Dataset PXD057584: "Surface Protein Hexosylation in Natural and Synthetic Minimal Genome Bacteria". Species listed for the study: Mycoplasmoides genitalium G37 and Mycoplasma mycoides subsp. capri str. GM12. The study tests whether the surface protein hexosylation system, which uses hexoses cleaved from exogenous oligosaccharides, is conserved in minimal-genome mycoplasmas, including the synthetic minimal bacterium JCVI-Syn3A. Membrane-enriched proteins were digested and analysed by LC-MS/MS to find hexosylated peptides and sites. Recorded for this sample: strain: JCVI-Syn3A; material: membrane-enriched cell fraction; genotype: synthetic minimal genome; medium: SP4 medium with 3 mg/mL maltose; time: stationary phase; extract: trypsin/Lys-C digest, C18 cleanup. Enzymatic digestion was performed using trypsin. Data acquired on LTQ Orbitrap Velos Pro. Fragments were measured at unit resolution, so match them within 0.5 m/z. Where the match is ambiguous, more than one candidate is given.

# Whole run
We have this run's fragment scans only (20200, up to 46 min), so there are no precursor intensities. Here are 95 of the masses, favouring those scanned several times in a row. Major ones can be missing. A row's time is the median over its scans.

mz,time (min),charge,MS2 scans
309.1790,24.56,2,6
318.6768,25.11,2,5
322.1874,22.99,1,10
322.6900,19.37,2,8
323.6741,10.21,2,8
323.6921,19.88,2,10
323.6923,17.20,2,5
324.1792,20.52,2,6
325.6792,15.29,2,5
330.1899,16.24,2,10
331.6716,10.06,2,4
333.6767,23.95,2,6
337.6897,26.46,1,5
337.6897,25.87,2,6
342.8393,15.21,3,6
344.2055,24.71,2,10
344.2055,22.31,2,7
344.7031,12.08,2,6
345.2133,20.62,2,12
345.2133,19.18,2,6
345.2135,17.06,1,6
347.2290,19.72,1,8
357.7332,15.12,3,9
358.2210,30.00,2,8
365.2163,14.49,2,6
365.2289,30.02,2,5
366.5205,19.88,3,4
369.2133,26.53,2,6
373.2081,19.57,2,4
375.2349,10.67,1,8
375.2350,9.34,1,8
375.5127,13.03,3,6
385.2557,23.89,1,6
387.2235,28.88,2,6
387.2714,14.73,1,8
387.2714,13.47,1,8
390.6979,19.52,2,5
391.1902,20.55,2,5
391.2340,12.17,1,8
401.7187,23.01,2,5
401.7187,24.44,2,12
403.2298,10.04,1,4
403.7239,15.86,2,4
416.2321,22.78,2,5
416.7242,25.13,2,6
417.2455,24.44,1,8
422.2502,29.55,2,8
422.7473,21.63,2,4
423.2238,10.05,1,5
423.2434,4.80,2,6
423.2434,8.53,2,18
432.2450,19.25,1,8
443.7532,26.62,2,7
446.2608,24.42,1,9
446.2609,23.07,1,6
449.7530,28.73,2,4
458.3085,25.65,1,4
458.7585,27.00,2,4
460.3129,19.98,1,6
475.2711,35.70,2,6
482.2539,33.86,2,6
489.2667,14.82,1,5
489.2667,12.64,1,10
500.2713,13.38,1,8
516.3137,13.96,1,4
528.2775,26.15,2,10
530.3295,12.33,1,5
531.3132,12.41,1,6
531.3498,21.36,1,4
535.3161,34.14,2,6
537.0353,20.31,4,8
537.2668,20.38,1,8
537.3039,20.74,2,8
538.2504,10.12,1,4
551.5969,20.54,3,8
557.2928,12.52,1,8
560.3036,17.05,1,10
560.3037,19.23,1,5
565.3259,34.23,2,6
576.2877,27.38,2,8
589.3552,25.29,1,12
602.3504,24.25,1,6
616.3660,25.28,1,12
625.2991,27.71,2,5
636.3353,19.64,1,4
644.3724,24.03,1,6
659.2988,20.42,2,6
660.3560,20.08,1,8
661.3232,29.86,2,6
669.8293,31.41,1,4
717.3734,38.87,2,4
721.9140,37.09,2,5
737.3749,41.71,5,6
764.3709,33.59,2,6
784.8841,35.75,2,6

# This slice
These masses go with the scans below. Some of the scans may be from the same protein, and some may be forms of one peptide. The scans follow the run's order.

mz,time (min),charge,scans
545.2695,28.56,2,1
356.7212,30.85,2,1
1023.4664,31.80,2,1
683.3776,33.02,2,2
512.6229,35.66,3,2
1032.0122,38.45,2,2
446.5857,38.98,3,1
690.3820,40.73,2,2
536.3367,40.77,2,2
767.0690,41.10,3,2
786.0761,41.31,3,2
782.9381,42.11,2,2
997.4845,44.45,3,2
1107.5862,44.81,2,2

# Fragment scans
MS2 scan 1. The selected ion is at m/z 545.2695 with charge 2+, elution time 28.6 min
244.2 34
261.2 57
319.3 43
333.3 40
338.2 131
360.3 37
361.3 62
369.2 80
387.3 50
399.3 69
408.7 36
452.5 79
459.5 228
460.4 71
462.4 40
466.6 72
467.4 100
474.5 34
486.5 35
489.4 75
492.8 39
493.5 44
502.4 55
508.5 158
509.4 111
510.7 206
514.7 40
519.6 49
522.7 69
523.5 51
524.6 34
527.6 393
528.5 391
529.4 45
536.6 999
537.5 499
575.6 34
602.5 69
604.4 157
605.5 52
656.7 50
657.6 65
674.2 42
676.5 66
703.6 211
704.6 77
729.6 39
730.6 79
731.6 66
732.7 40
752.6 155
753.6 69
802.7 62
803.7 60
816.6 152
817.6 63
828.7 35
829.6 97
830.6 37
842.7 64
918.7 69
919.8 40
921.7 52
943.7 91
Proposed peptide: [Carbamidomethyl]-DTIVHEYR [45%]; alternatively D[Carbamidomethyl]TIVHEYR [40%]
Ion assignments (top candidate): 338.2 = y2, 369.2 = b3-H2O, 387.3 = b3, 459.5 = y7++, 467.4 = y3, 486.5 = b4, 536.6 = prec-H2O++, 604.4 = y4, 703.6 = y5, 704.6 = y5 13C, 752.6 = b6, 753.6 = b6 13C, 816.6 = y6, 817.6 = y6 13C

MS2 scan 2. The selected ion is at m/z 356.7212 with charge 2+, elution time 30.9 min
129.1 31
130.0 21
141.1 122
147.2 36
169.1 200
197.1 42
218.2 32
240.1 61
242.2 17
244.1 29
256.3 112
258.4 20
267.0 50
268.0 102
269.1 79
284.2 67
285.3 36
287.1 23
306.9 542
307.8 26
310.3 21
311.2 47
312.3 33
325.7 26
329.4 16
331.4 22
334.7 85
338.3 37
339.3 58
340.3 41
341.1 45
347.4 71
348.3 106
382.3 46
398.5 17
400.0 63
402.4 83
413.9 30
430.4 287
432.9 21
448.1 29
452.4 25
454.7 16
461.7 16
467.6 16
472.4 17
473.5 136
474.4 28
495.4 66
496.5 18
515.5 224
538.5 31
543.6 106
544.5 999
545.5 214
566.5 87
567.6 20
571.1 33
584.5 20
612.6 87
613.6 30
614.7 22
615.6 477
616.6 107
Proposed peptide: PAAAALAK [99%]
Ion assignments: 147.2 = y1, 169.1 = b2, 311.2 = b4, 331.4 = y3, 382.3 = b5, 402.4 = y4, 473.5 = y5, 474.4 = y5 13C, 495.4 = b6, 496.5 = b6 13C, 538.5 = a7, 544.5 = y6, 545.5 = y6 13C, 566.5 = b7, 567.6 = b7 13C, 615.6 = y7, 616.6 = y7 13C

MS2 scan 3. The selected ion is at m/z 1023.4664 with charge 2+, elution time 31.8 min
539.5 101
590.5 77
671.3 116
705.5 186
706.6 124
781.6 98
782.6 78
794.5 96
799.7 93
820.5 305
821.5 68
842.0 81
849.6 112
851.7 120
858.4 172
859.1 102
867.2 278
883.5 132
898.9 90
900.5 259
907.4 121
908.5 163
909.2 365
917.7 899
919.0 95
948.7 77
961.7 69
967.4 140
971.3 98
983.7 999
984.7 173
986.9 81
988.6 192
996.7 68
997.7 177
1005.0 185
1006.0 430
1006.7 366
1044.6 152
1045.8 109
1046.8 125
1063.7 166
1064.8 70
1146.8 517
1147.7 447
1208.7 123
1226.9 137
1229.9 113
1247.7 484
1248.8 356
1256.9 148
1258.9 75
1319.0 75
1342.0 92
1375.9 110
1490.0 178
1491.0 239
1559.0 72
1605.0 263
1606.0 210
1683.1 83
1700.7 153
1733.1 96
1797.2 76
Proposed peptide: IVTQDNQTYYDDENLSK [99%]
Ion assignments: 539.5 = b5-H2O, 590.5 = y5, 705.5 = y6, 781.6 = b7-H2O, 799.7 = b7, 820.5 = y7, 821.5 = y7 13C, 867.2 = y14++, 883.5 = b8-NH3, 900.5 = b8, 917.7 = y15++, 967.4 = y16++, 983.7 = y8, 984.7 = y8 13C, 1046.8 = b9-NH3, 1063.7 = b9, 1064.8 = b9 13C, 1146.8 = y9, 1147.7 = y9 13C, 1208.7 = b10-H2O, 1226.9 = b10, 1247.7 = y10, 1248.8 = y10 13C, 1342.0 = b11, 1375.9 = y11, 1490.0 = y12, 1605.0 = y13, 1606.0 = y13 13C, 1733.1 = y14

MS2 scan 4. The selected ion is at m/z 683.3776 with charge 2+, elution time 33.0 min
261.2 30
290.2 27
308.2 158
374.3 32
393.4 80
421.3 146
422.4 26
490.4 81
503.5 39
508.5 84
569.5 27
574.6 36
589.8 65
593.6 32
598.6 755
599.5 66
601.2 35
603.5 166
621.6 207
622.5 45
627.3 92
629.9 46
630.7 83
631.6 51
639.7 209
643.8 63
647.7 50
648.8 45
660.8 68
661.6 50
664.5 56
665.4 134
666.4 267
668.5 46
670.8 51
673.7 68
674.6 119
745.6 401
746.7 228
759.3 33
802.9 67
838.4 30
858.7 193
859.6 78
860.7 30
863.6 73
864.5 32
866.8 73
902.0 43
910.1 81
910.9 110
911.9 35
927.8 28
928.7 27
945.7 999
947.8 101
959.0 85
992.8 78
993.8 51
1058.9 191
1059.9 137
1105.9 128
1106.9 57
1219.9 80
Proposed peptide: LGHISIGNAEINK [99%]
Ion assignments: 261.2 = y2, 308.2 = b3, 374.3 = y3, 393.4 = a4, 421.3 = b4, 422.4 = b4 13C, 490.4 = b5-H2O, 503.5 = y4, 508.5 = b5, 574.6 = y5, 593.6 = a6, 598.6 = y11++, 603.5 = b6-H2O, 621.6 = b6, 622.5 = b6 13C, 627.3 = y12++, 674.6 = prec-H2O++, 745.6 = y7, 746.7 = y7 13C, 858.7 = y8, 859.6 = y8 13C, 863.6 = b9, 864.5 = b9 13C, 945.7 = y9, 992.8 = b10, 993.8 = b10 13C, 1058.9 = y10, 1059.9 = y10 13C, 1105.9 = b11, 1106.9 = b11 13C, 1219.9 = b12

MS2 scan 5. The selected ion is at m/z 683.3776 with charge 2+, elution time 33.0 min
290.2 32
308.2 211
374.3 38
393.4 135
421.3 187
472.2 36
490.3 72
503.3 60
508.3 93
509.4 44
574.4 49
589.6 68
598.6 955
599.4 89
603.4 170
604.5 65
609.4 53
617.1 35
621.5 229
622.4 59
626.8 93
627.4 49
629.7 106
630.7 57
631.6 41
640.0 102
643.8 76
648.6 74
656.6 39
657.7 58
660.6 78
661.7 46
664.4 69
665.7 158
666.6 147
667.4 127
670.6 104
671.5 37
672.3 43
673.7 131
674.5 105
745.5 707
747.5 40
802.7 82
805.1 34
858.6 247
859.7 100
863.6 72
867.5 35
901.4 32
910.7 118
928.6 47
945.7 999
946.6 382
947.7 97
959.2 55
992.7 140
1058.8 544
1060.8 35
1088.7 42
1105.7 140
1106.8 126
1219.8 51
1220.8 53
The same precursor as scan 4 and at about the same time. Recurring here: that scan's y4, y5, y7, y8, y9, y10, y11++ and y12++.
Proposed peptide: LGHISIGNAEINK [99%]
Ion assignments: 290.2 = b3-H2O, 308.2 = b3, 374.3 = y3, 393.4 = a4, 421.3 = b4, 490.3 = b5-H2O, 503.3 = y4, 508.3 = b5, 574.4 = y5, 598.6 = y11++, 603.4 = b6-H2O, 604.5 = b6-H2O 13C, 621.5 = b6, 622.4 = b6 13C, 626.8 = y12++, 660.6 = b7-H2O, 745.5 = y7, 858.6 = y8, 859.7 = y8 13C, 863.6 = b9, 928.6 = y9-NH3, 945.7 = y9, 946.6 = y9 13C, 992.7 = b10, 1058.8 = y10, 1088.7 = b11-NH3, 1105.7 = b11, 1219.8 = b12

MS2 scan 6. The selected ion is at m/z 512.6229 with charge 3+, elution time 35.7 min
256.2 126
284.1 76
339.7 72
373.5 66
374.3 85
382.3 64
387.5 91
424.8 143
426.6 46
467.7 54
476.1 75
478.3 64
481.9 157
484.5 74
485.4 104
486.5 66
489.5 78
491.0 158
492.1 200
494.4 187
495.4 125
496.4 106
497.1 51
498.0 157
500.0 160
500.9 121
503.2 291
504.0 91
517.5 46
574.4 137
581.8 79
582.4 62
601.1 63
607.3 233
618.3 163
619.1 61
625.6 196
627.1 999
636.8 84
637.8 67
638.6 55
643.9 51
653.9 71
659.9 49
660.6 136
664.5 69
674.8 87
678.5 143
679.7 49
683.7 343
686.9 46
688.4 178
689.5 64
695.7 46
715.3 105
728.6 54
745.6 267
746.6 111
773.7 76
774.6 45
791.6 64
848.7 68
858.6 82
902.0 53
Relative to scan 4, the neutral mass is about 170.11 Da heavier. Shared peaks include scan 4's y3, y4, y5, y7, y8 and y12++. Moved by the same mass, divided by the ion's charge: scan 4's b3 to 478.3 (b4 here), b5 to 678.5 (b6 here), b6 to 791.6 (b7 here), y11++ to 683.7 (y13++ here).
Proposed peptide: [Carbamidomethyl]-LLGHISIGNAEINK [80%]
Ion assignments: 256.2 = a2, 373.5 = y7++, 374.3 = y3, 387.5 = b7-H2O++, 424.8 = b8++, 478.3 = b4, 481.9 = b9++, 485.4 = y4-H2O, 503.2 = y4, 504.0 = y4 13C, 517.5 = b10++, 574.4 = y5, 627.1 = y12++, 678.5 = b6, 679.7 = b6 13C, 683.7 = y13++, 688.4 = y6, 689.5 = y6 13C, 745.6 = y7, 746.6 = y7 13C, 791.6 = b7, 848.7 = b8, 858.6 = y8

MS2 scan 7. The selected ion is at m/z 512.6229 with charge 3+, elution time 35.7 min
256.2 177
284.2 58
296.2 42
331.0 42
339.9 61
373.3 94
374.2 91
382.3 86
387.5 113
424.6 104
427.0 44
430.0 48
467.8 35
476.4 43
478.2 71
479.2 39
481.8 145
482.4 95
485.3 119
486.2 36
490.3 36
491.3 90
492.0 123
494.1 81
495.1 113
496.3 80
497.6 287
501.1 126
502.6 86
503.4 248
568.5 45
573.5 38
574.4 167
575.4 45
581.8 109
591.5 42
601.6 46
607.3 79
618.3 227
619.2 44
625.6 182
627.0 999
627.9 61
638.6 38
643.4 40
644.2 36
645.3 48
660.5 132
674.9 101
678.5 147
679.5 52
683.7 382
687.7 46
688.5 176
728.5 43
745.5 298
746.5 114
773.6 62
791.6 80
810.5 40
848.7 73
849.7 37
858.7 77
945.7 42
Compared with scan 4, this peptide measures about 170.11 Da heavier. Shared peaks include that scan's y4, y5, y7 and y12++. Shifted by that mass, divided by the ion's charge: that scan's b4 to 591.5 (b5 here), b5 to 678.5 (b6 here), b6 to 791.6 (b7 here), y11++ to 683.7 (y13++ here).
Proposed peptide: [Carbamidomethyl]-LLGHISIGNAEINK [75%]
Ion assignments: 256.2 = a2, 284.2 = b2, 296.2 = b5++, 373.3 = y7++, 387.5 = b7-H2O++, 430.0 = y8++, 481.8 = b9++, 485.3 = y4-H2O, 486.2 = y4-H2O 13C, 503.4 = y4, 574.4 = y5, 575.4 = y5 13C, 581.8 = b11++, 591.5 = b5, 627.0 = y12++, 638.6 = b12++, 660.5 = b6-H2O, 678.5 = b6, 679.5 = b6 13C, 683.7 = y13++, 688.5 = y6, 745.5 = y7, 746.5 = y7 13C, 791.6 = b7, 848.7 = b8, 849.7 = b8 13C

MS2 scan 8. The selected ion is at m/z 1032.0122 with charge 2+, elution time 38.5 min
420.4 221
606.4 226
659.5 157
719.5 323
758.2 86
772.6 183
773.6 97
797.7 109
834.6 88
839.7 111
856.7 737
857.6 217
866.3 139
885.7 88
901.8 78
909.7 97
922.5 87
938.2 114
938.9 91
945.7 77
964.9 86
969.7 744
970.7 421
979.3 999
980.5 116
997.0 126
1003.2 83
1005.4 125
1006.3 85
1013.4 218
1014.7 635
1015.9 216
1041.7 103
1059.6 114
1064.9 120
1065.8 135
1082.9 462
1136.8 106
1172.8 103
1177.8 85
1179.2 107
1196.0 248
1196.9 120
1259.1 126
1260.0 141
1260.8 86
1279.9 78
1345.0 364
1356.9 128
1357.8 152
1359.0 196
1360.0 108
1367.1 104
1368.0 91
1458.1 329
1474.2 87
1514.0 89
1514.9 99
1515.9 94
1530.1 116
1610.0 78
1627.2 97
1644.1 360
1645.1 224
Proposed peptide: STGSSGNNYLILHLADSTGR [99%]
Ion assignments: 420.4 = b5 or y4, 606.4 = y6, 719.5 = y7, 839.7 = y8-NH3, 856.7 = y8, 857.6 = y8 13C, 866.3 = y16++ or b17++, 909.7 = y17++, 938.2 = y18++, 969.7 = y9, 970.7 = y9 13C, 1064.9 = y10-H2O, 1065.8 = y10-NH3, 1082.9 = y10, 1177.8 = y11-H2O, 1196.0 = y11, 1196.9 = y11 13C, 1345.0 = b13, 1359.0 = y12, 1360.0 = y12 13C, 1458.1 = b14, 1644.1 = y15, 1645.1 = y15 13C

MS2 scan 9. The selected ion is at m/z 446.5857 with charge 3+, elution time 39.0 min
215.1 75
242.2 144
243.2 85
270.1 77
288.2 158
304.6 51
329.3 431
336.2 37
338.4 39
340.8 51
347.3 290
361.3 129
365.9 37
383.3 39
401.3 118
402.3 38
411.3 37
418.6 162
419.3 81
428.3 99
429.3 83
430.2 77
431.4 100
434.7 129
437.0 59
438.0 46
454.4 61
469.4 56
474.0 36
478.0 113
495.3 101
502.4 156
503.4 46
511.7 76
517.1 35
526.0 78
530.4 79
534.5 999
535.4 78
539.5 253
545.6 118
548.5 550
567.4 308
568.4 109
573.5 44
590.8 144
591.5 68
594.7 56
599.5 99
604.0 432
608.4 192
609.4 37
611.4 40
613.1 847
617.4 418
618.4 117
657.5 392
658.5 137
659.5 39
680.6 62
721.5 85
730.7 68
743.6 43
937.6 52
Proposed peptide: IEDHLIDTILR [99%]
Ion assignments: 215.1 = a2, 288.2 = y2, 361.3 = b6++, 383.3 = y3-H2O, 401.3 = y3, 402.3 = y3 13C, 418.6 = b7++, 469.4 = b8++, 495.3 = b4, 502.4 = y4, 503.4 = y4 13C, 526.0 = b9++, 539.5 = y9-H2O++, 548.5 = y9++, 604.0 = y10-H2O++, 608.4 = b5, 609.4 = b5 13C, 613.1 = y10++, 617.4 = y5, 618.4 = y5 13C, 721.5 = b6, 937.6 = b8

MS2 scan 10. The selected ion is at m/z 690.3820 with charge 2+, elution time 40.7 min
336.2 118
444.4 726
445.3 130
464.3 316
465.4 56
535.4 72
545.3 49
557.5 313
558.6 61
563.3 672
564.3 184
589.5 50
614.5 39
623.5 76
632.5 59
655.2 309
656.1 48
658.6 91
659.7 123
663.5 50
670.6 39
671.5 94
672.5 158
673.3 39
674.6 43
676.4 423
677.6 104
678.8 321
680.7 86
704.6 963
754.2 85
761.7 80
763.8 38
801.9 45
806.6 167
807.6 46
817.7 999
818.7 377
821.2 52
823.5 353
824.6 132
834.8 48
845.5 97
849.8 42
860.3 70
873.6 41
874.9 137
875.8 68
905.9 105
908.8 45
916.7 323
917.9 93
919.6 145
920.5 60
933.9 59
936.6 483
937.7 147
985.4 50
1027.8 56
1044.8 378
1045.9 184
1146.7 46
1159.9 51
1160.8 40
Proposed peptide: [Carbamidomethyl]-YDQVIFLPISK [80%]; alternatively YD[Carbamidomethyl]QVIFLPISK [5%]
Ion assignments (top candidate): 336.2 = b2, 444.4 = y4, 445.3 = y4 13C, 464.3 = b3, 465.4 = b3 13C, 535.4 = a4, 545.3 = b4-H2O, 557.5 = y5, 558.6 = y5 13C, 563.3 = b4, 564.3 = b4 13C, 676.4 = b5, 677.6 = b5 13C, 704.6 = y6, 806.6 = b6-NH3, 807.6 = b6-NH3 13C, 817.7 = y7, 818.7 = y7 13C, 823.5 = b6, 824.6 = b6 13C, 916.7 = y8, 917.9 = y8 13C, 919.6 = b7-NH3, 920.5 = b7-NH3 13C, 936.6 = b7, 937.7 = b7 13C, 1027.8 = y9-NH3, 1044.8 = y9, 1045.9 = y9 13C, 1146.7 = b9, 1159.9 = y10, 1160.8 = y10 13C

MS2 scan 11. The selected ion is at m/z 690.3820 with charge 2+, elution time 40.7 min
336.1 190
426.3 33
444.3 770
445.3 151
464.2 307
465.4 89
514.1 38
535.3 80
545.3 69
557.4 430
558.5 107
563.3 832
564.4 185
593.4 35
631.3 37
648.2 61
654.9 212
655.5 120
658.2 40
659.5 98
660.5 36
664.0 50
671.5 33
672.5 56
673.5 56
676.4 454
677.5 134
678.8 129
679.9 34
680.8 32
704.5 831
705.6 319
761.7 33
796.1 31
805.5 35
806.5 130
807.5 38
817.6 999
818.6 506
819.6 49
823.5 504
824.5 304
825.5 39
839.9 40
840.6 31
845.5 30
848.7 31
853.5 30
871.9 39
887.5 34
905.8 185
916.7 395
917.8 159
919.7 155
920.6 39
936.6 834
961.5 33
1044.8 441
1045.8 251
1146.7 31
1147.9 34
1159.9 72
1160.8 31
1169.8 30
Proposed peptide: [Carbamidomethyl]-YDQVIFLPISK [80%]
Ion assignments: 336.1 = b2, 426.3 = y4-H2O, 444.3 = y4, 445.3 = y4 13C, 464.2 = b3, 465.4 = b3 13C, 535.3 = a4, 545.3 = b4-H2O, 557.4 = y5, 558.5 = y5 13C, 563.3 = b4, 564.4 = b4 13C, 676.4 = b5, 677.5 = b5 13C, 704.5 = y6, 705.6 = y6 13C, 805.5 = b6-H2O, 806.5 = b6-NH3, 807.5 = b6-NH3 13C, 817.6 = y7, 818.6 = y7 13C, 823.5 = b6, 824.5 = b6 13C, 916.7 = y8, 917.8 = y8 13C, 936.6 = b7, 1044.8 = y9, 1045.8 = y9 13C, 1146.7 = b9, 1159.9 = y10, 1160.8 = y10 13C

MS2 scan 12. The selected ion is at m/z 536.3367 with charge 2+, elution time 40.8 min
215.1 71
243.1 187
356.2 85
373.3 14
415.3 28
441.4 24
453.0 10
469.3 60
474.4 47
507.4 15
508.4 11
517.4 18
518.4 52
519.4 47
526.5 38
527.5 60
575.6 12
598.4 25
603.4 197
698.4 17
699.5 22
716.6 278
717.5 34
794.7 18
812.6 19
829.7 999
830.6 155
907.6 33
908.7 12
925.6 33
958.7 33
Proposed peptide: LELIETIIK [99%]
Ion assignments: 215.1 = a2, 243.1 = b2, 356.2 = b3, 373.3 = y3, 415.3 = y7++, 441.4 = a4, 469.3 = b4, 474.4 = y4, 527.5 = prec-H2O++, 598.4 = b5, 603.4 = y5, 716.6 = y6, 717.5 = y6 13C, 829.7 = y7, 830.6 = y7 13C, 907.6 = b8-H2O, 908.7 = b8-H2O 13C, 925.6 = b8, 958.7 = y8

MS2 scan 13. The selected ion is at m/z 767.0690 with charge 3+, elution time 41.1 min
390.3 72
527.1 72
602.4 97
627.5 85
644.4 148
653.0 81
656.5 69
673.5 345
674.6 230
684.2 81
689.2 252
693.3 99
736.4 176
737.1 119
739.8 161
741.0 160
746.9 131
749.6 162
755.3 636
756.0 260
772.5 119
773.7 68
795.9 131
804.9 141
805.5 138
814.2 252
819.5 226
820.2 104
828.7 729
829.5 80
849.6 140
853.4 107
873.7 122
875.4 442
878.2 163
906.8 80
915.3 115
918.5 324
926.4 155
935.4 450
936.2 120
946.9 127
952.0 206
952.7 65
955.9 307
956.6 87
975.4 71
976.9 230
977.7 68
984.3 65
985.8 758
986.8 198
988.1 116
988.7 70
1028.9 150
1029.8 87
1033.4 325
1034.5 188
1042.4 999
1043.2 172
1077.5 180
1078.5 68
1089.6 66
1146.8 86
Proposed peptide: SELTNVIASHTGTDTVALVGWK [99%]
Ion assignments: 390.3 = y3, 602.4 = y5, 644.4 = b6, 673.5 = y6, 693.3 = y13++, 736.4 = y14++, 772.5 = y7, 773.7 = y7 13C, 814.2 = b16++, 828.7 = y16++, 849.6 = b17++, 873.7 = y8, 878.2 = y17++, 915.3 = b9, 935.4 = y18++, 955.9 = b19++, 984.3 = b20++, 985.8 = y19++, 988.7 = y9, 1042.4 = y20++, 1089.6 = y10, 1146.8 = y11

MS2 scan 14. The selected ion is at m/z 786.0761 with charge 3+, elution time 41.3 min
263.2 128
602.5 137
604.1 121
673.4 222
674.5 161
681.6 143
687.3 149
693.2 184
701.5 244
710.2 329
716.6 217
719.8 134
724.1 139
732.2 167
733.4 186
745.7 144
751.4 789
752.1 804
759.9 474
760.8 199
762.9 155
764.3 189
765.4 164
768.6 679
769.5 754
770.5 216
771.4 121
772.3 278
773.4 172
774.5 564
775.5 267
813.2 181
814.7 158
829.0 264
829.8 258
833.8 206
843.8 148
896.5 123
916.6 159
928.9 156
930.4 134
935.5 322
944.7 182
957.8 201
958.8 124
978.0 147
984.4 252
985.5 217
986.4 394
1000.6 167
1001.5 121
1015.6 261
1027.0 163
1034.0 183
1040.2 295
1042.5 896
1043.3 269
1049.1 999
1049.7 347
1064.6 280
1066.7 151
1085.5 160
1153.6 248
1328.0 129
Proposed peptide: [Carbamidomethyl]-SELTNVIASHTGTDTVALVGWK [30%]; alternatively SE[Carbamidomethyl]LTNVIASHTGTDTVALVGWK [10%]
Ion assignments (top candidate): 602.5 = y5, 673.4 = y6, 693.2 = y13++, 701.5 = b6, 733.4 = b14-H2O++, 772.3 = y7 or y15++, 935.5 = y18++, 984.4 = b19++, 1042.5 = y20++

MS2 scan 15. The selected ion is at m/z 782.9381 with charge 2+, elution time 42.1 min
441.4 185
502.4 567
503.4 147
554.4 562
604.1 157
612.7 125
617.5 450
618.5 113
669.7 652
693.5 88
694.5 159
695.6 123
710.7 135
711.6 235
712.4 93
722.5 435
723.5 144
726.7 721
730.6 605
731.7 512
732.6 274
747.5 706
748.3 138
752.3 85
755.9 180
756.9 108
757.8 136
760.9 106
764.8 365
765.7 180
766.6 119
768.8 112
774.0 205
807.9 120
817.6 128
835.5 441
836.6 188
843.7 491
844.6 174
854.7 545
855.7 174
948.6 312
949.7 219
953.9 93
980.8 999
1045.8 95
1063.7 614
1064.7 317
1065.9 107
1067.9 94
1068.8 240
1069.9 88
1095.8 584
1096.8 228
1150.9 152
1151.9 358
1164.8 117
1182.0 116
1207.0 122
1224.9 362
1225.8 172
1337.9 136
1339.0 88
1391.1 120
Against scan 9, this peptide measures about 227.13 Da heavier. The peaks in common include that scan's y4 and y5. Shifted by that mass, divided by the ion's charge: that scan's b4 to 722.5 (b6 here), b5 to 835.5 (b7 here), b6 to 948.6 (b8 here), b8 to 1164.8 (b10 here), y10++ to 726.7 (y12++ here).
Proposed peptide: INIEDHLIDTILR [99%]
Ion assignments: 502.4 = y4, 503.4 = y4 13C, 617.5 = y5, 618.5 = y5 13C, 669.7 = y11++, 694.5 = a6, 722.5 = b6, 723.5 = b6 13C, 726.7 = y12++, 730.6 = y6, 774.0 = prec-H2O++, 817.6 = b7-H2O, 835.5 = b7, 836.6 = b7 13C, 843.7 = y7, 844.6 = y7 13C, 948.6 = b8, 949.7 = b8 13C, 980.8 = y8, 1063.7 = b9, 1064.7 = b9 13C, 1095.8 = y9, 1096.8 = y9 13C, 1164.8 = b10, 1224.9 = y10, 1225.8 = y10 13C, 1337.9 = y11, 1339.0 = y11 13C

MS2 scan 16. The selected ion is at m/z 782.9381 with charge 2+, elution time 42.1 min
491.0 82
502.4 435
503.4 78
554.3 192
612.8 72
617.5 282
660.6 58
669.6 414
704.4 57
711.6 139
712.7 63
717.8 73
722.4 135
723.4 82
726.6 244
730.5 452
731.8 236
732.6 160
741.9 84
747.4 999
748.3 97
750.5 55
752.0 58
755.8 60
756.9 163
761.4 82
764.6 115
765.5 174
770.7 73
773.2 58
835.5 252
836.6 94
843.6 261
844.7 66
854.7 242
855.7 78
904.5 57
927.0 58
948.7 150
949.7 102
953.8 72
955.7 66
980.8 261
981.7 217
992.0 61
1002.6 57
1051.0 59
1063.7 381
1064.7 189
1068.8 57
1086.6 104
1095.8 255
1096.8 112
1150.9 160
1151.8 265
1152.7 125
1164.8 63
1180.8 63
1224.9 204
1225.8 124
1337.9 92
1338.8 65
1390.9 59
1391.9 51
The same precursor as scan 15 and at about the same time. Recurring here: that scan's y6, y7, y8, y9, y10, y11, y11++ and y12++.
Proposed peptide: INIEDHLIDTILR [99%]
Ion assignments: 491.0 = y8++, 502.4 = y4, 503.4 = y4 13C, 617.5 = y5, 669.6 = y11++, 704.4 = b6-H2O, 722.4 = b6, 723.4 = b6 13C, 726.6 = y12++, 730.5 = y6, 835.5 = b7, 836.6 = b7 13C, 843.6 = y7, 844.7 = y7 13C, 948.7 = b8, 949.7 = b8 13C, 980.8 = y8, 1063.7 = b9, 1064.7 = b9 13C, 1095.8 = y9, 1096.8 = y9 13C, 1164.8 = b10, 1224.9 = y10, 1225.8 = y10 13C, 1337.9 = y11, 1338.8 = y11 13C, 1390.9 = b12, 1391.9 = b12 13C

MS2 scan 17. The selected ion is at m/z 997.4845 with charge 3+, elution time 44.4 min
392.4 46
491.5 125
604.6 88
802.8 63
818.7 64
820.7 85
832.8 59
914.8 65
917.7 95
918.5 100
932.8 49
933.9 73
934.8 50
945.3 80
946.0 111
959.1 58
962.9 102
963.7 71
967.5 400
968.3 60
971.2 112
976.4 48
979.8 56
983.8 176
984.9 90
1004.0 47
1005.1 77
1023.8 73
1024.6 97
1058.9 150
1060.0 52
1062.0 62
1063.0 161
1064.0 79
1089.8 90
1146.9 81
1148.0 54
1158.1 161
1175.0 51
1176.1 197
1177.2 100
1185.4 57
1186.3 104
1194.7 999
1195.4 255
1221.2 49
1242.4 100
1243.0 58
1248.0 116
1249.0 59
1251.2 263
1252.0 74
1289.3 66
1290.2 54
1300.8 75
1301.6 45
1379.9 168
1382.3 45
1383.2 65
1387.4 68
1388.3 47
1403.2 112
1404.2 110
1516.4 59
Compared with scan 3, this peptide measures about 944.51 Da heavier. Shared peaks include scan 3's y7, y8, y9, y10 and y15++.
Proposed peptide: DLYVIPLMIVTQDNQTYYDDENLSK [85%]
Ion assignments: 392.4 = b3, 491.5 = b4, 604.6 = b5, 820.7 = y7, 917.7 = y15++, 946.0 = b8, 983.8 = y8, 984.9 = y8 13C, 1023.8 = y17++, 1058.9 = b9, 1060.0 = b9 13C, 1146.9 = y9, 1148.0 = y9 13C, 1158.1 = b10, 1185.4 = y20-H2O++, 1248.0 = y10, 1249.0 = y10 13C

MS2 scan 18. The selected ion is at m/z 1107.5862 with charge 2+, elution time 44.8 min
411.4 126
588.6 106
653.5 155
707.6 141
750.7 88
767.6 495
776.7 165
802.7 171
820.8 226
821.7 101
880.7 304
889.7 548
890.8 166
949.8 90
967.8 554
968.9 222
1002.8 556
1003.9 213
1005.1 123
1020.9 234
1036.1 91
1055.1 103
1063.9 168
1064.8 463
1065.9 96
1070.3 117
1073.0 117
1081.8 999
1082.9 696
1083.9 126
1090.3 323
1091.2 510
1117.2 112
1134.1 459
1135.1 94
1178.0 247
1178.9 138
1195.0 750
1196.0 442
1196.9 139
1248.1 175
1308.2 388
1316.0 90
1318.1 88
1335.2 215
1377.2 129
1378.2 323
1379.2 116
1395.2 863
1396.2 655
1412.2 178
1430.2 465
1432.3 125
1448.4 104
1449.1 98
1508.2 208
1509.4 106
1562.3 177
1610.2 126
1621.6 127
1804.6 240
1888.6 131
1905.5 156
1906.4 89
Proposed peptide: TSYLELISLLNSINNQTYK [99%]
Ion assignments: 411.4 = y3, 653.5 = y5, 707.6 = b6, 750.7 = y6-NH3, 767.6 = y6, 802.7 = b7-H2O, 820.8 = b7, 821.7 = b7 13C, 880.7 = y7, 889.7 = b8-H2O, 890.8 = b8-H2O 13C, 949.8 = y8-H2O, 967.8 = y8, 968.9 = y8 13C, 1020.9 = b9, 1081.8 = y9, 1082.9 = y9 13C, 1134.1 = b10, 1135.1 = b10 13C, 1178.0 = y10-NH3, 1178.9 = y10-NH3 13C, 1195.0 = y10, 1196.0 = y10 13C, 1248.1 = b11, 1308.2 = y11, 1318.1 = b12-NH3, 1335.2 = b12, 1395.2 = y12, 1396.2 = y12 13C, 1430.2 = b13-H2O, 1508.2 = y13, 1509.4 = y13 13C, 1562.3 = b14, 1905.5 = b17, 1906.4 = b17 13C

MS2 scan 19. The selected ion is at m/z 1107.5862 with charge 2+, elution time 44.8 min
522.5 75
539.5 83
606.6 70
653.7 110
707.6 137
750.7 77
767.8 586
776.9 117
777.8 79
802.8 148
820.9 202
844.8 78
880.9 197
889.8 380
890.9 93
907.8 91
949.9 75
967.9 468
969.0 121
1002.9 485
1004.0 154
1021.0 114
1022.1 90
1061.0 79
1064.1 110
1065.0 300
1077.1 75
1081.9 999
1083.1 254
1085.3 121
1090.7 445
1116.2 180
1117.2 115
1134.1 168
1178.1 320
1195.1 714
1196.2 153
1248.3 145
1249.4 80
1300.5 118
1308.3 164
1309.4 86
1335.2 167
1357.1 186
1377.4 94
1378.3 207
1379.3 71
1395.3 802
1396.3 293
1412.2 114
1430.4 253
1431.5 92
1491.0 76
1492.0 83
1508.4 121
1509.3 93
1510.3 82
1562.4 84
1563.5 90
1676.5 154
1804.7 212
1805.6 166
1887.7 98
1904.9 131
The same precursor as scan 18 and at about the same time. The peaks in common include scan 18's b7, b9, b10, y5, y6, y7, y8 and y9.
Proposed peptide: TSYLELISLLNSINNQTYK [99%]
Ion assignments: 522.5 = y4-NH3, 539.5 = y4, 653.7 = y5, 707.6 = b6, 750.7 = y6-NH3, 767.8 = y6, 802.8 = b7-H2O, 820.9 = b7, 880.9 = y7, 889.8 = b8-H2O, 890.9 = b8-H2O 13C, 907.8 = b8, 949.9 = y8-H2O, 967.9 = y8, 969.0 = y8 13C, 1002.9 = b9-H2O, 1004.0 = b9-H2O 13C, 1021.0 = b9, 1022.1 = b9 13C, 1081.9 = y9, 1083.1 = y9 13C, 1134.1 = b10, 1491.0 = y13-NH3, 1492.0 = y13-NH3 13C

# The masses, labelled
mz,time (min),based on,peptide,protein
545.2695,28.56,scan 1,[Carbamidomethyl]-DTIVHEYR (site uncertain),OB-fold nucleic acid binding domain protein (A0AAE2EI10)
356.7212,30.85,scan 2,PAAAALAK,"EDD, DegV family domain protein (A0AAE2EIR6)"
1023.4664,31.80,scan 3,IVTQDNQTYYDDENLSK,"EDD, DegV family domain protein (A0AAE2EIR6)"
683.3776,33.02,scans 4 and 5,LGHISIGNAEINK,OB-fold nucleic acid binding domain protein (A0AAE2EI10)
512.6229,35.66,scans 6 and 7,[Carbamidomethyl]-LLGHISIGNAEINK (uncertain),"OB-fold nucleic acid binding domain protein (A0AAE2EI10), if the peptide is right"
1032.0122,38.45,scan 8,STGSSGNNYLILHLADSTGR,OB-fold nucleic acid binding domain protein (A0AAE2EI10)
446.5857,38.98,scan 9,IEDHLIDTILR,OB-fold nucleic acid binding domain protein (A0AAE2EI10)
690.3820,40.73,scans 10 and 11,[Carbamidomethyl]-YDQVIFLPISK (site uncertain),"EDD, DegV family domain protein (A0AAE2EIR6)"
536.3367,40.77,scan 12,LELIETIIK,"EDD, DegV family domain protein (A0AAE2EIR6)"
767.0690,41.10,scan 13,SELTNVIASHTGTDTVALVGWK,"EDD, DegV family domain protein (A0AAE2EIR6)"
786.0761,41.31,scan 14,[Carbamidomethyl]-SELTNVIASHTGTDTVALVGWK (only a guess),"EDD, DegV family domain protein (A0AAE2EIR6), if the peptide is right"
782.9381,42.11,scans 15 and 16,INIEDHLIDTILR,OB-fold nucleic acid binding domain protein (A0AAE2EI10)
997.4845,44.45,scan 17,DLYVIPLMIVTQDNQTYYDDENLSK,"EDD, DegV family domain protein (A0AAE2EIR6)"
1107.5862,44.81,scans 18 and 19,TSYLELISLLNSINNQTYK,OB-fold nucleic acid binding domain protein (A0AAE2EI10)

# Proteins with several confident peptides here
- Scans 1, 4, 5, 8, 9, 15, 16, 18 and 19: 6 peptides of OB-fold nucleic acid binding domain protein (TS59_0545, A0AAE2EI10, Mycoplasma mycoides). These scans cover residues 7-19, 26-45, 71-78, 116-134 and 223-235 of its 326 residues. Scans 6 and 7 may belong here too.
- Scans 2, 3, 10, 12, 13 and 17: 6 peptides of EDD, DegV family domain protein (TS59_0754, A0AAE2EIR6, Mycoplasma mycoides). These scans cover residues 23-47, 80-90, 176-183, 239-247 and 257-278 of its 279 residues. Scans 11 and 14 may belong here too.